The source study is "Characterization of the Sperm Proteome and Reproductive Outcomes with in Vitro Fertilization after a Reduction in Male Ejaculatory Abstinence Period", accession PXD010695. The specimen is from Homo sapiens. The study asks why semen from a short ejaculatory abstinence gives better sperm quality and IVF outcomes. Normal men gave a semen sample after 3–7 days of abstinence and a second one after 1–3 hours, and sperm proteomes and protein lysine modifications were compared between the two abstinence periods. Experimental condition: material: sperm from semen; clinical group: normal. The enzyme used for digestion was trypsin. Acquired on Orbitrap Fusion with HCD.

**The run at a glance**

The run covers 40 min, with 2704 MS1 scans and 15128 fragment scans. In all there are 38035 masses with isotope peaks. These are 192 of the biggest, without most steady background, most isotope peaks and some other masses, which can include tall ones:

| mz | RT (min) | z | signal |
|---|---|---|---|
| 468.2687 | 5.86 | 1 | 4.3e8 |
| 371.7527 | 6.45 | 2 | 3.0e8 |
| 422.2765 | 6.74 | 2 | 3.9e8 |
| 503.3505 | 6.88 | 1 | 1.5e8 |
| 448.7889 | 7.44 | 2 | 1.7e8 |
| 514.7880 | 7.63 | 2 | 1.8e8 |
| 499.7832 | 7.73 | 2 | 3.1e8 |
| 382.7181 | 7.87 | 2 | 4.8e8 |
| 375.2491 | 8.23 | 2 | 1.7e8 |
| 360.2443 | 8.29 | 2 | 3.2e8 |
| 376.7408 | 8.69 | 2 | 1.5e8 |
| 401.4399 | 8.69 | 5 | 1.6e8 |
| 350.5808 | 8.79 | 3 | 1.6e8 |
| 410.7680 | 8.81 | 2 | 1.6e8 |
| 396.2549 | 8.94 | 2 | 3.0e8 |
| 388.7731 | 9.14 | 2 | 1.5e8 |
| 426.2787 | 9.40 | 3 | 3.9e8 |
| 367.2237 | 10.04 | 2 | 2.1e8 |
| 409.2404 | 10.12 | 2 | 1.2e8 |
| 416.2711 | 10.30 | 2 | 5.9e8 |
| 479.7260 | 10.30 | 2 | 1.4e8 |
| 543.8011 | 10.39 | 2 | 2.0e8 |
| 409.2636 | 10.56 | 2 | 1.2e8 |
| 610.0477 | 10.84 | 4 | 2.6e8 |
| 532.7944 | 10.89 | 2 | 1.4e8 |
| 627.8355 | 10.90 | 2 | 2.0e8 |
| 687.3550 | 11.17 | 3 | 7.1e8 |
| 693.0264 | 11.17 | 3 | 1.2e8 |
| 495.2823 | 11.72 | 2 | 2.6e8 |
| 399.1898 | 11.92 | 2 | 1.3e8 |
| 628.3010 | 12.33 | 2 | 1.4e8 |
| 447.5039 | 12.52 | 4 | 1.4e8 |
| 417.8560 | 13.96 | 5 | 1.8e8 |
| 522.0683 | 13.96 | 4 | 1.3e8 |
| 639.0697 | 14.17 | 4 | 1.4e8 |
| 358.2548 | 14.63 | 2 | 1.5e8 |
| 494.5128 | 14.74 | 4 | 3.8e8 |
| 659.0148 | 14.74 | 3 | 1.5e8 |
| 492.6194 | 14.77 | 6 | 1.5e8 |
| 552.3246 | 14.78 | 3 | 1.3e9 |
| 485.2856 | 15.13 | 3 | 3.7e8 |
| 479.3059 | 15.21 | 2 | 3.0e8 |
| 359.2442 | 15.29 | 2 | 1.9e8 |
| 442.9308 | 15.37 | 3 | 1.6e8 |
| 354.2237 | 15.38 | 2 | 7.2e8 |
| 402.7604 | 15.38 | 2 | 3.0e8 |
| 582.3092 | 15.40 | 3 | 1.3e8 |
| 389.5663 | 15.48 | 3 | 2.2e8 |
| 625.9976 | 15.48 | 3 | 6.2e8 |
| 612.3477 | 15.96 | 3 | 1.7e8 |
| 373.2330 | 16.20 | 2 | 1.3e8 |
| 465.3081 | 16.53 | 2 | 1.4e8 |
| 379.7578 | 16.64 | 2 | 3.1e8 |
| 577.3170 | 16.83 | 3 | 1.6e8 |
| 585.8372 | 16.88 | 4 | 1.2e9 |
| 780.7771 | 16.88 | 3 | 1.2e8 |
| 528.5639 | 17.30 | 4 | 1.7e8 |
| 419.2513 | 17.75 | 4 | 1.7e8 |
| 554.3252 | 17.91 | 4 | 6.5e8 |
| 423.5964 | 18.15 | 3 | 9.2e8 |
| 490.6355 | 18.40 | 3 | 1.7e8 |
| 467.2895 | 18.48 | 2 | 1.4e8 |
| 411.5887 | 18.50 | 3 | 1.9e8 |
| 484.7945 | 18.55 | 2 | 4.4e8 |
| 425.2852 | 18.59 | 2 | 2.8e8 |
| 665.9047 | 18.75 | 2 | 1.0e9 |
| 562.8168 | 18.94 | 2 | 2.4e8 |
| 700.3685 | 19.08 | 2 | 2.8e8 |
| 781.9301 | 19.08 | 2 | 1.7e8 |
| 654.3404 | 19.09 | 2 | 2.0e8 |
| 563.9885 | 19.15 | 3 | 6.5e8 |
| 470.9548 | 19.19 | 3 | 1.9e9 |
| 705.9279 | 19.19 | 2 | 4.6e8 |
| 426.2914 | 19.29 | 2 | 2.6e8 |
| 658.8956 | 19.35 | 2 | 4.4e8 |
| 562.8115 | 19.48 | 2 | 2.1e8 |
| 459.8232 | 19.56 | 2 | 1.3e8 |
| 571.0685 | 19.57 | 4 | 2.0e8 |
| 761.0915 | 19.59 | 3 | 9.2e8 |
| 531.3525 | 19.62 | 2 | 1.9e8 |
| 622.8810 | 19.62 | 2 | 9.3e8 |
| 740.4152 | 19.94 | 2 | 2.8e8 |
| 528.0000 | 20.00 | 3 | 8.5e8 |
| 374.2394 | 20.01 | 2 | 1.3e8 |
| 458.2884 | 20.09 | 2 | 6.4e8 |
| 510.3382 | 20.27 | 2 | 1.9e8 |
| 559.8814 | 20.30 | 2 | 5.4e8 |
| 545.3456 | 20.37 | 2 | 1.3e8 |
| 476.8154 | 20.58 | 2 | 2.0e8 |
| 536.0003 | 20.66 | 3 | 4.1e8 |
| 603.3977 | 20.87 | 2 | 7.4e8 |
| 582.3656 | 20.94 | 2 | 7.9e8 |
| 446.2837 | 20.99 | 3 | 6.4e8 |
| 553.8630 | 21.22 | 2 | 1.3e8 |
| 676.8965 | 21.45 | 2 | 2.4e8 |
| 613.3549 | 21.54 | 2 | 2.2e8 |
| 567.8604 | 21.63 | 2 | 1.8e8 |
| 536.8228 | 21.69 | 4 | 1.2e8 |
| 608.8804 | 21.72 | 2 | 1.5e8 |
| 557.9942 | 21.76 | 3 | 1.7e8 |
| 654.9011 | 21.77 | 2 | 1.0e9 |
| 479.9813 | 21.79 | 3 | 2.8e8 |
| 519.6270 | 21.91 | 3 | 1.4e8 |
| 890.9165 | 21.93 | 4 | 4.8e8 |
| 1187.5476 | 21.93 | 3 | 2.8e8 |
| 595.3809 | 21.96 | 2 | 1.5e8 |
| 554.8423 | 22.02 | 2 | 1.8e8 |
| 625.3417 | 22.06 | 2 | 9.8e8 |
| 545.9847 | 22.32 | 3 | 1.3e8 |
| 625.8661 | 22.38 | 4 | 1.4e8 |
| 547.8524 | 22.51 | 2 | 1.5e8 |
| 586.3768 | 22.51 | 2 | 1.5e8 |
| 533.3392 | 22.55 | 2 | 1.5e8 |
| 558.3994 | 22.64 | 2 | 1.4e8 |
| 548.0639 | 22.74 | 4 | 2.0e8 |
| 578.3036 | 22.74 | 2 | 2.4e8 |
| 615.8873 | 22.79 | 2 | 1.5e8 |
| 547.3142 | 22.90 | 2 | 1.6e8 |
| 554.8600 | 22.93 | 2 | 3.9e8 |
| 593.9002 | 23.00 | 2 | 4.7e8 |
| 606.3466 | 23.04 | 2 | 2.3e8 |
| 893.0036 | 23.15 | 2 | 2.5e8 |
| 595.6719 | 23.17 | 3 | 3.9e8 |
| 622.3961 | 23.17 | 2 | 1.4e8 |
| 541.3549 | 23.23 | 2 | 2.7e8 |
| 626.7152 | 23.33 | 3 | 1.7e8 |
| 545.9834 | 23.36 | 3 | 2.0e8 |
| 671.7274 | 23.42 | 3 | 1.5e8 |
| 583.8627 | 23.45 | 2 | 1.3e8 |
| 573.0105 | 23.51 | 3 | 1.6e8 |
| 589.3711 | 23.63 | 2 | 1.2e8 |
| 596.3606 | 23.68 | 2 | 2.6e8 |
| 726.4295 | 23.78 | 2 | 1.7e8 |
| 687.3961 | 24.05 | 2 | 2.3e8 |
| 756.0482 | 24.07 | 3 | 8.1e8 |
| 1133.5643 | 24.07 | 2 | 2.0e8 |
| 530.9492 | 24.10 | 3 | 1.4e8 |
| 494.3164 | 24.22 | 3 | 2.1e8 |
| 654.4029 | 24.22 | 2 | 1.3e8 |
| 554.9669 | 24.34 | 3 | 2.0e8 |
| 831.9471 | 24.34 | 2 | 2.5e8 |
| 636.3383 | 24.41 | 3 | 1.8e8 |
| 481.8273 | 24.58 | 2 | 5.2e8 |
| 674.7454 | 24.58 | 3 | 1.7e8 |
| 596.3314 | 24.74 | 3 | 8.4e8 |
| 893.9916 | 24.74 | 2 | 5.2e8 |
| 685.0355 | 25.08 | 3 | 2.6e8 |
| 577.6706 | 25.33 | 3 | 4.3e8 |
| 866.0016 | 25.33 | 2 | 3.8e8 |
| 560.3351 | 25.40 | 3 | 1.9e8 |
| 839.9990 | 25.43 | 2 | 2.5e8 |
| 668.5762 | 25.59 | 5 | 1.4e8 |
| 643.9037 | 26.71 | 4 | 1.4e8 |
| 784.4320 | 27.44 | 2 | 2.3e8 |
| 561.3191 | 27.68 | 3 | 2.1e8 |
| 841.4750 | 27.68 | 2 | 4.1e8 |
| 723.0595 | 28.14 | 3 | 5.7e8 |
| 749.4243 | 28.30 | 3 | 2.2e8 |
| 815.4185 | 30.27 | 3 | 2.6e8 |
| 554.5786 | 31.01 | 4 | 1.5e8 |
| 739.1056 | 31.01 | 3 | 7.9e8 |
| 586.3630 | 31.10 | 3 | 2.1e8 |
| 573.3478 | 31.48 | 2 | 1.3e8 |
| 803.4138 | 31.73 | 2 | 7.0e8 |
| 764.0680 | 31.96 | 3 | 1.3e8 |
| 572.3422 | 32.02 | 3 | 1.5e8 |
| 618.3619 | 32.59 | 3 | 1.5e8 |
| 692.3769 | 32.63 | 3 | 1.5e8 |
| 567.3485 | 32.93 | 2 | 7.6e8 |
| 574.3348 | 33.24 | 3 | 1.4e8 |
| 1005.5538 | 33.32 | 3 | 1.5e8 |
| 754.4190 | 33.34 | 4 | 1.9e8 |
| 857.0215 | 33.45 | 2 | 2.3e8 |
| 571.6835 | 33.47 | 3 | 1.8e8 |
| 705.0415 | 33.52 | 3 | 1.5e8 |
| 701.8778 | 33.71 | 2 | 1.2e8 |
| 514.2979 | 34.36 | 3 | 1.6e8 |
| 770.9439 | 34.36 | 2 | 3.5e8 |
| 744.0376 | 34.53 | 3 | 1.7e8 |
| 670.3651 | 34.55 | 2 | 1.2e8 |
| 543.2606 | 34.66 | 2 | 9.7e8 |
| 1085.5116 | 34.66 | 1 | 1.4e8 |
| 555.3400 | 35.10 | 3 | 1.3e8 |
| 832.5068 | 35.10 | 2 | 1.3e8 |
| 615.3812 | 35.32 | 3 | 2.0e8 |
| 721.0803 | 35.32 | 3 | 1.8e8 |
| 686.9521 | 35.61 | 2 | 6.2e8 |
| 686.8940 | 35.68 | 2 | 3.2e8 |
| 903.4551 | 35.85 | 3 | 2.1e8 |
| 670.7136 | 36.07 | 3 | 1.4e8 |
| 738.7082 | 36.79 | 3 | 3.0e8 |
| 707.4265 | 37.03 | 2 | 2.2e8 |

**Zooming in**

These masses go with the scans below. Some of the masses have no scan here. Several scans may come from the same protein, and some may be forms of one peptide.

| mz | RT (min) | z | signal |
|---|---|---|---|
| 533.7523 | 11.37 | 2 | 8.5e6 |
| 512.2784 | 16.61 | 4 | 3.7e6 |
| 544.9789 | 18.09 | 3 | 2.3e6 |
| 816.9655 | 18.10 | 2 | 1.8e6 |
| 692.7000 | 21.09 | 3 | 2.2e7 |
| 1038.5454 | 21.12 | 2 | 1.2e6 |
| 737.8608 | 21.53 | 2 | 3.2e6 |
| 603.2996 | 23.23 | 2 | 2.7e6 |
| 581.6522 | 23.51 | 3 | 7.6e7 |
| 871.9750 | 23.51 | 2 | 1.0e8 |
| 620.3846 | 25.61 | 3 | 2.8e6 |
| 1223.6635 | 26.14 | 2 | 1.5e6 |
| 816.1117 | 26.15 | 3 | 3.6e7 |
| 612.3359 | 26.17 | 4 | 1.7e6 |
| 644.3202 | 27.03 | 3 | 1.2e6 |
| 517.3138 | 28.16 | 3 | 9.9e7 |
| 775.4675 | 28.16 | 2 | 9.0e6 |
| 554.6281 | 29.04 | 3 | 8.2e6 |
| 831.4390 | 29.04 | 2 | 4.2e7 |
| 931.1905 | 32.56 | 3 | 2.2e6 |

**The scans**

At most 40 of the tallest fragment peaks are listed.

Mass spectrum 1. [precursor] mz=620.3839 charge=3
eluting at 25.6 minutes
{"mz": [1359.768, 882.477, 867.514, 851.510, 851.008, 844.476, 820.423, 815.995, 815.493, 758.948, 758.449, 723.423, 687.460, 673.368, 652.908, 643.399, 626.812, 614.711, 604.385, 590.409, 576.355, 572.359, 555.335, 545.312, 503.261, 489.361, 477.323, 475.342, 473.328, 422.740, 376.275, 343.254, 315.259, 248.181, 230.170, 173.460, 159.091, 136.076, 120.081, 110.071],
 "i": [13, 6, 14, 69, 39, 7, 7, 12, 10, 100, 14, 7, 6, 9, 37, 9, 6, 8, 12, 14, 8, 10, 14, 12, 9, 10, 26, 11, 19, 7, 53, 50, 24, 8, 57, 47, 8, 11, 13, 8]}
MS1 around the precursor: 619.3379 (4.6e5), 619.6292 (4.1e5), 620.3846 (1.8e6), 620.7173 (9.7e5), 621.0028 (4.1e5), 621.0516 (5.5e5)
Candidate sequences: {"[TMT6plex]-LPDGTWNLK[TMT6plex]K[TMT6plex]": "fairly confident, 90%"}
Ions assigned: imm. W at 159.091; tag ion at 230.170; a(1) at 315.259; b(1) at 343.254; y(1) at 376.275; b(3) at 555.335; prec-17^3+ at 614.711; y(7)^2+ at 652.908; y(9)^2+ at 758.948

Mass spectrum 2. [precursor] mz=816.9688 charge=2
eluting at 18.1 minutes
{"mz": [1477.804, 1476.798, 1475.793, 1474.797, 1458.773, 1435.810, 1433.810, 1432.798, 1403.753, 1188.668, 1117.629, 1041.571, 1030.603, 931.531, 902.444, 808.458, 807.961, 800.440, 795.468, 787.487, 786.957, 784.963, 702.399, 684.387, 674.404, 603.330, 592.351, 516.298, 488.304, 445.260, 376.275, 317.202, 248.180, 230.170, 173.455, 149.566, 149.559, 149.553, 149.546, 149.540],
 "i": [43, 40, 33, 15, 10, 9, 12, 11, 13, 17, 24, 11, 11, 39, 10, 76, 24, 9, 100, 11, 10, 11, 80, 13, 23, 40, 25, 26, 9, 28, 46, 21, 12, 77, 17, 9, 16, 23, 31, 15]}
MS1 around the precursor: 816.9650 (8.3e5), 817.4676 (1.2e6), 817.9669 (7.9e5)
Candidate sequences: {"[TMT6plex]-SQASVIPESEK[TMT6plex]": "fairly confident, 90%"}
Ions assigned: tag ion at 230.170; b(1) at 317.202; y(1) at 376.275; b(2) at 445.260; a(3) at 488.304; b(3) at 516.298; y(3) at 592.351; b(4) at 603.330; a(5) at 674.404; b(5)-18 at 684.387; b(5) at 702.399; y(5)-18 at 800.440; prec-18^2+ at 807.961; prec-17^2+ at 808.458; y(6) at 931.531; y(7) at 1030.603; b(8) at 1041.571; y(8) at 1117.629; y(9) at 1188.668

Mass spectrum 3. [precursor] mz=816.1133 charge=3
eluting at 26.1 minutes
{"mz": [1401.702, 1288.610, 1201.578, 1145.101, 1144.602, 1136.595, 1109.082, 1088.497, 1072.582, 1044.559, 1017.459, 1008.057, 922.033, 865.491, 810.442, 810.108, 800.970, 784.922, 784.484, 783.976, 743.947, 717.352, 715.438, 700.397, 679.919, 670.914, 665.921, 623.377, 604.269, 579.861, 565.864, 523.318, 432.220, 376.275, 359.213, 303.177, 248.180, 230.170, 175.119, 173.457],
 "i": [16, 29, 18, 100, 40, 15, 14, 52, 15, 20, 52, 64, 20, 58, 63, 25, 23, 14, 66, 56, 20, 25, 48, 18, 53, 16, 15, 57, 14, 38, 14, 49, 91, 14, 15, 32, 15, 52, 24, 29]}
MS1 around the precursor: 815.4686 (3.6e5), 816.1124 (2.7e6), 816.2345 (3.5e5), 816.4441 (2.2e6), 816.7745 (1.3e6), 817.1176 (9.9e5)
Candidate sequences: {"[TMT6plex]-ESLK[TMT6plex]ELSLAGNELGDEGAR": "confident, 99%"}
Ions assigned: y(1) at 175.119; tag ion at 230.170; y(3) at 303.177; b(1) at 359.213; y(4) at 432.220; b(5)^2+ at 523.318; b(6)^2+ at 579.861; y(6) at 604.269; b(7)^2+ at 623.377; b(8)-18^2+ at 670.914; b(8)^2+ at 679.919; b(9)^2+ at 715.438; y(7) at 717.352; b(10)^2+ at 743.947; b(11)^2+ at 800.970; prec-18^3+ at 810.108; prec-17^3+ at 810.442; b(12)^2+ at 865.491; b(13)^2+ at 922.033; b(15)^2+ at 1008.057; y(10) at 1017.459; y(18)^2+ at 1044.559; b(16)^2+ at 1072.582; y(11) at 1088.497; y(12) at 1201.578; y(13) at 1288.610; y(14) at 1401.702

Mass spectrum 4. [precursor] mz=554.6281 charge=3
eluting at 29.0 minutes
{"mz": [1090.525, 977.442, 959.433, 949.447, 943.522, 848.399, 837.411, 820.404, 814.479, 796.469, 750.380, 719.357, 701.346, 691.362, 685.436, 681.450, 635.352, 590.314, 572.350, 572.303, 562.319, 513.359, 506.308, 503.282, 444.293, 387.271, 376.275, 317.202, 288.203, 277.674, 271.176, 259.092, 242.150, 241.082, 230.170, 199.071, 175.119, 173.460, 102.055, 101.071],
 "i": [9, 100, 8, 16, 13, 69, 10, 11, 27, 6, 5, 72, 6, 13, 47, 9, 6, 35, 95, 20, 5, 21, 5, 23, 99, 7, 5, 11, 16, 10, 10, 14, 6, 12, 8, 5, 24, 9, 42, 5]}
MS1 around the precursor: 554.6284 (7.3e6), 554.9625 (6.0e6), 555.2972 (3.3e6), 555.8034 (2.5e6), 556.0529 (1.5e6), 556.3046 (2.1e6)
Candidate sequences: {"[TMT6plex]-SWSEEELQGVLR": "confident, 99%"}
Ions assigned: imm. Q at 101.071; imm. E at 102.055; y(1) at 175.119; tag ion at 230.170; int. EE-18 at 241.082; int. LQ at 242.150; int. EE at 259.092; y(2)-17 at 271.176; y(2) at 288.203; b(1) at 317.202; y(3) at 387.271; y(4) at 444.293; b(2) at 503.282; a(3) at 562.319; b(3)-18 at 572.303; y(5) at 572.350; b(3) at 590.314; y(6) at 685.436; a(4) at 691.362; b(4)-18 at 701.346; b(4) at 719.357; y(7)-18 at 796.469; y(7) at 814.479; a(5) at 820.404; b(5) at 848.399; y(8) at 943.522; a(6) at 949.447; b(6)-18 at 959.433; b(6) at 977.442; b(7) at 1090.525

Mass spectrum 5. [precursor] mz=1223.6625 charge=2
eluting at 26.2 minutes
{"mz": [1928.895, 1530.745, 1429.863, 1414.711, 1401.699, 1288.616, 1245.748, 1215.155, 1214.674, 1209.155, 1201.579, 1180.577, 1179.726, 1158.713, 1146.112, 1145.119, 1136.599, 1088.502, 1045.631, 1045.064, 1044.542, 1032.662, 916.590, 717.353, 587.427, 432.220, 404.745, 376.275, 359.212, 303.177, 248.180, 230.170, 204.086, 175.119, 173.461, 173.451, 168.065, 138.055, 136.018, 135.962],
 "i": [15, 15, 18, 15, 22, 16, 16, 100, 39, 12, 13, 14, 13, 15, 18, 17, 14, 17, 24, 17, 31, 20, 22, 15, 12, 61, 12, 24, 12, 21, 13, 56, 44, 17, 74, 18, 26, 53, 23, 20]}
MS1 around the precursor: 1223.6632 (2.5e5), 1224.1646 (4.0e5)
Same neutral mass as scan 3, in a different charge state and at about the same time. Shared peaks include scan 3's y(1), y(3), y(4), y(7), y(11), y(12), y(13) and y(14).
Candidate sequences: {"[TMT6plex]-ESLK[TMT6plex]ELSLAGNELGDEGAR": "confident, 99%"}
Ions assigned: y(1) at 175.119; tag ion at 230.170; y(3) at 303.177; b(1) at 359.212; y(4) at 432.220; y(7) at 717.353; b(4) at 916.590; b(5) at 1045.631; y(11) at 1088.502; b(18)^2+ at 1136.599; b(6) at 1158.713; y(12) at 1201.579; prec-18^2+ at 1214.674; prec-17^2+ at 1215.155; b(7) at 1245.748; y(13) at 1288.616; y(14) at 1401.699; b(9) at 1429.863; y(15) at 1530.745

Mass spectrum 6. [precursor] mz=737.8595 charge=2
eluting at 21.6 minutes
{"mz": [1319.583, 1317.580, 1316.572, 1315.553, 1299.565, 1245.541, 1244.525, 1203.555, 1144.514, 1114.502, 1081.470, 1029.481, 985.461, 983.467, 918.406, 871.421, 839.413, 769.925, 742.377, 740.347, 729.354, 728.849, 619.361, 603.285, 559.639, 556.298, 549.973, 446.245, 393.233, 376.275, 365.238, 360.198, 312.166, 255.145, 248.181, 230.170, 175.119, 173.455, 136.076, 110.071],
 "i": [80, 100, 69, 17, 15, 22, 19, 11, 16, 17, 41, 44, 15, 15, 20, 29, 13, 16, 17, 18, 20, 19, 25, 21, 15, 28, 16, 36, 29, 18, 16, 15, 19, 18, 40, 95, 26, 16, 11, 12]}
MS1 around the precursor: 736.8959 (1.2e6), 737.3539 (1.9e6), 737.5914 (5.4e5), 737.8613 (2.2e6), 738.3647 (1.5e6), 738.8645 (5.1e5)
Candidate sequences: {"[TMT6plex]-TDYMVGSYGPR": "fairly confident, 90%"}
Ions assigned: imm. Y at 136.076; y(1) at 175.119; tag ion at 230.170; y(2)-17 at 255.145; y(3)-17 at 312.166; b(2) at 446.245; prec-17^2+ at 729.354; b(4) at 740.347; b(5) at 839.413; b(7) at 983.467; y(9) at 1029.481; y(10) at 1144.514; b(9) at 1203.555
Further peaks fit a co-eluting peptide: [TMT6plex]-YYWENENAR (2+), giving y(3) at 360.198; b(2) at 556.298; y(5) at 603.285; b(3) at 742.377; b(4) at 871.421; y(7) at 918.406; b(5) at 985.461; y(8) at 1081.470; b(6) at 1114.502

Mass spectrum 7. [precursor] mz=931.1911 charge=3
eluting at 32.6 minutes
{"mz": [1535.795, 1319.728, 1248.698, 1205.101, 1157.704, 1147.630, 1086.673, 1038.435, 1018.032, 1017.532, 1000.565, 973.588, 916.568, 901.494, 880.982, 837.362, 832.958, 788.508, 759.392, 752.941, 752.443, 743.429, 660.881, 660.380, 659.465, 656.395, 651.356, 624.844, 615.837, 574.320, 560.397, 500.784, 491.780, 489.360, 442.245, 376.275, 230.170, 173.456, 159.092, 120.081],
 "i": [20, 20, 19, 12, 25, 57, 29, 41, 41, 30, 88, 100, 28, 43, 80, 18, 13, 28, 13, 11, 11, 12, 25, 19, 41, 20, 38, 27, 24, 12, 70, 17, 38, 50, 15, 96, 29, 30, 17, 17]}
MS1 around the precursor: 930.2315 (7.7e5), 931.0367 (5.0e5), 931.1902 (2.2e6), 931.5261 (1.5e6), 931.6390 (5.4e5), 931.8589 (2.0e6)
Candidate sequences: {"[TMT6plex]-IGQGASGTVFTATDVALGQEVAIK[TMT6plex]": "confident, 99%"}
Ions assigned: imm. F at 120.081; tag ion at 230.170; y(1) at 376.275; y(2) at 489.360; y(3) at 560.397; b(5) at 656.395; y(4) at 659.465; b(6) at 743.429; y(5) at 788.508; b(8) at 901.494; y(6) at 916.568; y(7) at 973.588; b(9) at 1000.565; y(8) at 1086.673; b(10) at 1147.630; y(9) at 1157.704; b(12) at 1319.728; b(14) at 1535.795

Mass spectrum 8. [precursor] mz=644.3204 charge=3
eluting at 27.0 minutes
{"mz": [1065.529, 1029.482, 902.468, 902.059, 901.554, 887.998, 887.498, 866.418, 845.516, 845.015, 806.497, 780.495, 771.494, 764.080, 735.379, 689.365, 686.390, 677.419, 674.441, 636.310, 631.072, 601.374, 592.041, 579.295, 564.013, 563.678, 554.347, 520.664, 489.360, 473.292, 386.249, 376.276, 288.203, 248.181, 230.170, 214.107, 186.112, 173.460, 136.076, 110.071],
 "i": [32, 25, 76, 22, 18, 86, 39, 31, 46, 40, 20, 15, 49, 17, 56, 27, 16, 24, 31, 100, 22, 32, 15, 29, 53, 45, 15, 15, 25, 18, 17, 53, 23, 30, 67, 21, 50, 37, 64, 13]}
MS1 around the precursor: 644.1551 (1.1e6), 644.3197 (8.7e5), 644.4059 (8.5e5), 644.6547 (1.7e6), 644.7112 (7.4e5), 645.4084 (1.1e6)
Candidate sequences: {"[TMT6plex]-IDK[Succinyl]TDYMVGSYGPR": "tentative, 40%"}
Ions assigned: imm. Y at 136.076; tag ion at 230.170; y(5) at 579.295; y(6) at 636.310; b(3) at 686.390; y(7) at 735.379; y(8) at 866.418; b(5) at 902.468; y(9) at 1029.482; b(6) at 1065.529

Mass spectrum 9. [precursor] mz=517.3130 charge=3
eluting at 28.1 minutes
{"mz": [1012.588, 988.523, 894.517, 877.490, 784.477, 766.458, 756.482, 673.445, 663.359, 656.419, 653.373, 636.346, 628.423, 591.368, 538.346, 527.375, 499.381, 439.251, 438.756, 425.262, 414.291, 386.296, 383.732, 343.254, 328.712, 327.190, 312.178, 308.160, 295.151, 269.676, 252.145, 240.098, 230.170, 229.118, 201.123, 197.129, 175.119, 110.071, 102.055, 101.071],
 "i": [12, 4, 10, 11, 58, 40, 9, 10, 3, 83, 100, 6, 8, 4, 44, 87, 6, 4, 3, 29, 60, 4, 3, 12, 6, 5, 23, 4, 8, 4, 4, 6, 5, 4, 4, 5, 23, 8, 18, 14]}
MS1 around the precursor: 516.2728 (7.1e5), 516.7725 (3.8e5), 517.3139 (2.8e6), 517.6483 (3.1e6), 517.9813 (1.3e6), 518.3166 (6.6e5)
Candidate sequences: {"[TMT6plex]-LALEQIDLIHR": "confident, 99%"}
Ions assigned: imm. Q at 101.071; imm. E at 102.055; imm. H at 110.071; y(1) at 175.119; int. ID-28 at 201.123; int. ID at 229.118; tag ion at 230.170; y(4)^2+ at 269.676; y(2)-17 at 295.151; y(2) at 312.178; y(5)^2+ at 327.190; b(1) at 343.254; y(6)^2+ at 383.732; a(2) at 386.296; b(2) at 414.291; y(3) at 425.262; y(7)-18^2+ at 438.756; y(7)-17^2+ at 439.251; a(3) at 499.381; b(3) at 527.375; y(4) at 538.346; a(4) at 628.423; y(5)-17 at 636.346; y(5) at 653.373; b(4) at 656.419; a(5) at 756.482; y(6) at 766.458; b(5) at 784.477; y(7)-17 at 877.490; y(7) at 894.517; b(7) at 1012.588

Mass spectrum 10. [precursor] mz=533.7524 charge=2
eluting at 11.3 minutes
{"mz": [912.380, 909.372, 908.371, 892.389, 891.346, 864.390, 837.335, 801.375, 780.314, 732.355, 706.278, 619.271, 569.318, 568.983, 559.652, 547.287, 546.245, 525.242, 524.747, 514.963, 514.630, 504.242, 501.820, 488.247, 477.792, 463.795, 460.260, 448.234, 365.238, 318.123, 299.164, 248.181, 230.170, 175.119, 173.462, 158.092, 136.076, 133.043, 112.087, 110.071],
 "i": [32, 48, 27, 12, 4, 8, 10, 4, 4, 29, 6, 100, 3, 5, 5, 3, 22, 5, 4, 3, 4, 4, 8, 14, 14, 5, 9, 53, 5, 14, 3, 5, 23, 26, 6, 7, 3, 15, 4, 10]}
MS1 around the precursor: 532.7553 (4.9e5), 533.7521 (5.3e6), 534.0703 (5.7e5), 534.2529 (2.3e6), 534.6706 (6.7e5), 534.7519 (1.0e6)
Candidate sequences: {"[TMT6plex]-GC[Carbamidomethyl]GDLC[Carbamidomethyl]R": "fairly confident, 95%"}
Ions assigned: imm. R-17 at 112.087; imm. C(cam) at 133.043; y(1)-17 at 158.092; y(1) at 175.119; tag ion at 230.170; y(2)-17 at 318.123; y(3) at 448.234; b(3) at 504.242; prec-18^2+ at 524.747; prec-17^2+ at 525.242; b(4) at 619.271; b(5) at 732.355; y(6) at 780.314; a(6) at 864.390; b(6) at 892.389

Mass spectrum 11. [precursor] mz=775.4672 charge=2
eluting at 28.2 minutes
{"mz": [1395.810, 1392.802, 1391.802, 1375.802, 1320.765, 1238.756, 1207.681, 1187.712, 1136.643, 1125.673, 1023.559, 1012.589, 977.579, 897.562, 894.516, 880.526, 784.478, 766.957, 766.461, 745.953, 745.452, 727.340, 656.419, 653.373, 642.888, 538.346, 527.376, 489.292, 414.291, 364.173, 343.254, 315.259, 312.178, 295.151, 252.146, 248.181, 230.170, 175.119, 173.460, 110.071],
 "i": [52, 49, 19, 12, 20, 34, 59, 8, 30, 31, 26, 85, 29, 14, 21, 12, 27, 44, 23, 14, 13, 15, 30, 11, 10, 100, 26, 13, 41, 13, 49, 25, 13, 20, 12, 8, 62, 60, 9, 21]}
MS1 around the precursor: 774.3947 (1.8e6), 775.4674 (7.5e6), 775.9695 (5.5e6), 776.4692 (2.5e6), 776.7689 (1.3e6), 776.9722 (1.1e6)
Same neutral mass as scan 9, in a different charge state and at about the same time. Recurring here: that scan's b(5), b(7), y(1), y(2), y(4), y(5), y(6) and y(7).
Candidate sequences: {"[TMT6plex]-LALEQIDLIHR": "confident, 99%"}
Ions assigned: imm. H at 110.071; y(1) at 175.119; tag ion at 230.170; y(2)-17 at 295.151; y(2) at 312.178; a(1) at 315.259; b(1) at 343.254; b(2) at 414.291; b(3) at 527.376; y(4) at 538.346; y(5) at 653.373; b(4) at 656.419; y(6) at 766.461; prec-17^2+ at 766.957; b(5) at 784.478; b(6)-17 at 880.526; y(7) at 894.516; b(6) at 897.562; b(7) at 1012.589; y(8) at 1023.559; b(8) at 1125.673; y(9) at 1136.643; y(10) at 1207.681; b(9) at 1238.756

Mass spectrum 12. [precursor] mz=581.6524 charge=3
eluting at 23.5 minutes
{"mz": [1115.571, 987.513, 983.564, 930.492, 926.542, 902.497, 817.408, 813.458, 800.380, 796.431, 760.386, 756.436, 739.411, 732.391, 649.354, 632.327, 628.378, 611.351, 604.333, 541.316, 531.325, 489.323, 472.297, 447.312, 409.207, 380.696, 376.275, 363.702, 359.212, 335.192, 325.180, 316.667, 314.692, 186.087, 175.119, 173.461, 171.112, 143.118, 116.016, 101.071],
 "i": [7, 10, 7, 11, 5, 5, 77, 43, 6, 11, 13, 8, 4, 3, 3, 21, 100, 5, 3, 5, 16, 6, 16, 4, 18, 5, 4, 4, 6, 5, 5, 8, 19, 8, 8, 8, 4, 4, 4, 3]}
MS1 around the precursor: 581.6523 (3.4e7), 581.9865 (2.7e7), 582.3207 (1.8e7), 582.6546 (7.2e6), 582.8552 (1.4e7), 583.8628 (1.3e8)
Candidate sequences: {"[TMT6plex]-ELC[Carbamidomethyl]QGLGQPGSVLR": "confident, 99%"}
Ions assigned: imm. Q at 101.071; int. GL-28 at 143.118; int. GL at 171.112; y(1) at 175.119; int. QG at 186.087; y(6)^2+ at 314.692; b(1) at 359.212; b(2) at 472.297; y(5) at 531.325; a(3) at 604.333; y(6)-17 at 611.351; y(6) at 628.378; b(3) at 632.327; a(4) at 732.391; y(7)-17 at 739.411; y(7) at 756.436; b(4) at 760.386; y(8)-17 at 796.431; b(5)-17 at 800.380; y(8) at 813.458; b(5) at 817.408; a(6) at 902.497; y(9) at 926.542; b(6) at 930.492; y(10) at 983.564; b(7) at 987.513; b(8) at 1115.571

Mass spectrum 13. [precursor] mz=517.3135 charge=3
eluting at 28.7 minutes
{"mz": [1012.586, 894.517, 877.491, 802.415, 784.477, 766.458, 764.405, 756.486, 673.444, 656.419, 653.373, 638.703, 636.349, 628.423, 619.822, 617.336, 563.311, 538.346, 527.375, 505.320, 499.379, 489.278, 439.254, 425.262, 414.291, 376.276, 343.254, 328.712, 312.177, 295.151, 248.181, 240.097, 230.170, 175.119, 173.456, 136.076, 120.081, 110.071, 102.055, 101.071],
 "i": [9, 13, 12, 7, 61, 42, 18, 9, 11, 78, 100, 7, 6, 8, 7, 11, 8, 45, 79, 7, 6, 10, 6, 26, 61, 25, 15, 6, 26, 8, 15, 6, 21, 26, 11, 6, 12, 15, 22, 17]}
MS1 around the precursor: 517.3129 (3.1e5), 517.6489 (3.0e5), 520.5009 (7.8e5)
Same neutral mass as scan 11, in a different charge state and at about the same time. Recurring here: scan 11's b(5), b(7), y(1), y(2), y(4), y(5), y(6) and y(7).
Candidate sequences: {"[TMT6plex]-LALEQIDLIHR": "confident, 99%"}
Ions assigned: imm. Q at 101.071; imm. E at 102.055; imm. H at 110.071; y(1) at 175.119; tag ion at 230.170; y(2)-17 at 295.151; y(2) at 312.177; b(1) at 343.254; b(2) at 414.291; y(3) at 425.262; a(3) at 499.379; b(3) at 527.375; y(4) at 538.346; a(4) at 628.423; y(5)-17 at 636.349; y(5) at 653.373; b(4) at 656.419; a(5) at 756.486; y(6) at 766.458; b(5) at 784.477; y(7)-17 at 877.491; y(7) at 894.517; b(7) at 1012.586

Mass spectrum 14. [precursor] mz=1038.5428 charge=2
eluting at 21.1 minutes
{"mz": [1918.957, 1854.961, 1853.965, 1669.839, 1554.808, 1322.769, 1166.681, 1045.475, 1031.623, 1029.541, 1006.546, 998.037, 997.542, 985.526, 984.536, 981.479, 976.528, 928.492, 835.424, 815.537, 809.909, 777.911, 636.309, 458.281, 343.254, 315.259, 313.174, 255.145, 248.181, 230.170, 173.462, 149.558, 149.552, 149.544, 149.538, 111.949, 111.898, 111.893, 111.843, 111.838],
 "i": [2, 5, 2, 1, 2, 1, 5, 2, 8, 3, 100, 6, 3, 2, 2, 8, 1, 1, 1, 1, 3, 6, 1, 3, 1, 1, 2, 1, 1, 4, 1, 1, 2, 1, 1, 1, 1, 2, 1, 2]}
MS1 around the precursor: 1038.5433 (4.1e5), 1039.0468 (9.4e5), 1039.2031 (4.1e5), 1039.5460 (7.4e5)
Candidate sequences: {"[TMT6plex]-IDK[TMT6plex]TDYM[Oxidation]VGSYGPR": "fairly confident, 90%"}
Ions assigned: tag ion at 230.170; y(2)-17 at 255.145; a(1) at 315.259; b(1) at 343.254; b(2) at 458.281; y(6) at 636.309; y(12)-64^2+ at 777.911; y(12)^2+ at 809.909; b(3) at 815.537; y(9)-64 at 981.479; prec-64^2+ at 1006.546; prec-18^2+ at 1029.541; b(5) at 1031.623; y(9) at 1045.475; y(12)-64 at 1554.808; y(13)-64 at 1669.839

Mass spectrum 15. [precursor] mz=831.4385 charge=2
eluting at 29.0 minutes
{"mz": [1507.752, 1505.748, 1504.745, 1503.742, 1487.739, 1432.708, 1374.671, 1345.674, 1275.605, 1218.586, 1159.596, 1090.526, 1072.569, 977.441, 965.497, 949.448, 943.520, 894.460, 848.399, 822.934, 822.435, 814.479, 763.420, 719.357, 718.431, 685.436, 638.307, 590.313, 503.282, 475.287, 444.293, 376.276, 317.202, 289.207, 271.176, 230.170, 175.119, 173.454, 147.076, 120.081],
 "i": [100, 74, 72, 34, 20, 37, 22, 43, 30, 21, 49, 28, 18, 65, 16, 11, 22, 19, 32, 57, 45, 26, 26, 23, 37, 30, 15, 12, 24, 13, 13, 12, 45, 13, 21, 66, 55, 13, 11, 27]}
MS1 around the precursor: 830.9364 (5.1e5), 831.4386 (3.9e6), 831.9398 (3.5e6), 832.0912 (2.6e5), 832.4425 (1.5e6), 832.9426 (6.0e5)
Same neutral mass as scan 4, at another charge and at about the same time. Shared peaks include that scan's b(5), b(6), b(7), y(1), y(4), y(6), y(7) and y(8).
Candidate sequences: {"[TMT6plex]-SWSEEELQGVLR": "confident, 99%"}
Ions assigned: y(1) at 175.119; tag ion at 230.170; y(2)-17 at 271.176; a(1) at 289.207; b(1) at 317.202; y(4) at 444.293; a(2) at 475.287; b(2) at 503.282; b(3) at 590.313; y(6) at 685.436; b(4) at 719.357; y(7) at 814.479; prec-18^2+ at 822.435; prec-18^2+ 13C at 822.934; b(5) at 848.399; y(8) at 943.520; a(6) at 949.448; b(6) at 977.441; y(9) at 1072.569; b(7) at 1090.526; y(10) at 1159.596; b(8) at 1218.586; b(9) at 1275.605; y(11) at 1345.674; b(10) at 1374.671

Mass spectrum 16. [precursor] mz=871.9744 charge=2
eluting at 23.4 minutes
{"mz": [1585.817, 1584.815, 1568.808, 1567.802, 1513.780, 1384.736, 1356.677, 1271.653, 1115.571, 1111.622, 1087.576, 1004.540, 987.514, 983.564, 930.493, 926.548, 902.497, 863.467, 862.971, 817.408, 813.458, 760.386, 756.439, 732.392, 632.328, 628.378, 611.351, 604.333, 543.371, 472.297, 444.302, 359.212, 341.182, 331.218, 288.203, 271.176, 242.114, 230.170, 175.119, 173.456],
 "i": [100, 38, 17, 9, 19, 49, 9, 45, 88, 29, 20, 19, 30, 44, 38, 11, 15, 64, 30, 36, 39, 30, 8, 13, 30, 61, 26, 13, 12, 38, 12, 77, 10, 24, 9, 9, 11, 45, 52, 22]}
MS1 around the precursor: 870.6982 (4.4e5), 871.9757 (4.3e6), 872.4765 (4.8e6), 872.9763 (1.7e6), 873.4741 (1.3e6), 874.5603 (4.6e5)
Same neutral mass as scan 12, in a different charge state and at about the same time. The peaks in common include that scan's b(7), b(8), y(1), y(6), y(7), y(8), y(9) and y(10).
Candidate sequences: {"[TMT6plex]-ELC[Carbamidomethyl]QGLGQPGSVLR": "confident, 99%"}
Ions assigned: y(1) at 175.119; tag ion at 230.170; int. PGS at 242.114; y(2)-17 at 271.176; y(2) at 288.203; a(1) at 331.218; int. PGSV at 341.182; b(1) at 359.212; a(2) at 444.302; b(2) at 472.297; a(3) at 604.333; y(6)-17 at 611.351; y(6) at 628.378; b(3) at 632.328; a(4) at 732.392; y(7) at 756.439; b(4) at 760.386; y(8) at 813.458; b(5) at 817.408; prec-18^2+ at 862.971; prec-17^2+ at 863.467; a(6) at 902.497; y(9) at 926.548; b(6) at 930.493; y(10) at 983.564; b(7) at 987.514; a(8) at 1087.576; y(11) at 1111.622; b(8) at 1115.571; y(12) at 1271.653; b(11) at 1356.677; y(13) at 1384.736

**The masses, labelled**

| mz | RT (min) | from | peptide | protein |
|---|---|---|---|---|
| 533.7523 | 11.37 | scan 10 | [TMT6plex]-GC[Carbamidomethyl]GDLC[Carbamidomethyl]R | RNH1 |
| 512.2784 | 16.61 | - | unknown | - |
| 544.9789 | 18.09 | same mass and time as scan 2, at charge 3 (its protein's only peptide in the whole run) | [TMT6plex]-SQASVIPESEK[TMT6plex] | STPG1 (rests on one peptide) |
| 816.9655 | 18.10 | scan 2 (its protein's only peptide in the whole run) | [TMT6plex]-SQASVIPESEK[TMT6plex] | STPG1 (rests on one peptide) |
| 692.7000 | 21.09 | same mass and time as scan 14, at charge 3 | [TMT6plex]-IDK[TMT6plex]TDYM[Oxidation]VGSYGPR | ARHGDIA |
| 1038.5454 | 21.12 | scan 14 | [TMT6plex]-IDK[TMT6plex]TDYM[Oxidation]VGSYGPR | ARHGDIA |
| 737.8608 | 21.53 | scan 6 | [TMT6plex]-TDYMVGSYGPR | ARHGDIA |
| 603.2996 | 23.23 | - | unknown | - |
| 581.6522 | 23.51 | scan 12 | [TMT6plex]-ELC[Carbamidomethyl]QGLGQPGSVLR | RNH1 |
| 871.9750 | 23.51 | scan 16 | [TMT6plex]-ELC[Carbamidomethyl]QGLGQPGSVLR | RNH1 |
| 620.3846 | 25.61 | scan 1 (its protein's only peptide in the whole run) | [TMT6plex]-LPDGTWNLK[TMT6plex]K[TMT6plex] | DYRK1A (rests on one peptide) |
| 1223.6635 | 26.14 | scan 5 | [TMT6plex]-ESLK[TMT6plex]ELSLAGNELGDEGAR | RNH1 |
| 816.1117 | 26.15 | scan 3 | [TMT6plex]-ESLK[TMT6plex]ELSLAGNELGDEGAR | RNH1 |
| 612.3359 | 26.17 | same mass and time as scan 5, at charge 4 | [TMT6plex]-ESLK[TMT6plex]ELSLAGNELGDEGAR | RNH1 |
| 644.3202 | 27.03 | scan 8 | [TMT6plex]-IDK[Succinyl]TDYMVGSYGPR (only a guess) | ARHGDIA, if the peptide is right |
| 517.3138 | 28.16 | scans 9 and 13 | [TMT6plex]-LALEQIDLIHR | DPEP3 |
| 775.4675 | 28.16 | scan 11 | [TMT6plex]-LALEQIDLIHR | DPEP3 |
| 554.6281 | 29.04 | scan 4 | [TMT6plex]-SWSEEELQGVLR | DPEP3 |
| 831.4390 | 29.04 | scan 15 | [TMT6plex]-SWSEEELQGVLR | DPEP3 |
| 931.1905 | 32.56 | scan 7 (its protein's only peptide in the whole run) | [TMT6plex]-IGQGASGTVFTATDVALGQEVAIK[TMT6plex] | PAK2 (rests on one peptide) |

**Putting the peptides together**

- Scans 3, 5, 10, 12 and 16: 3 peptides of Ribonuclease inhibitor (RNH1, P13489). These scans cover residues 272-278, 284-302 and 360-373 of its 461 residues.
- Scans 4, 9, 11, 13 and 15: 2 peptides of Dipeptidase 3 (DPEP3, Q9H4B8). These scans cover residues 156-166 and 387-398 of its 488 residues.
- Scans 6 and 14: 2 peptides of Rho GDP-dissociation inhibitor 1 (ARHGDIA, P52565). These scans cover residues 139-152 of its 204 residues. Scan 8 may belong here too.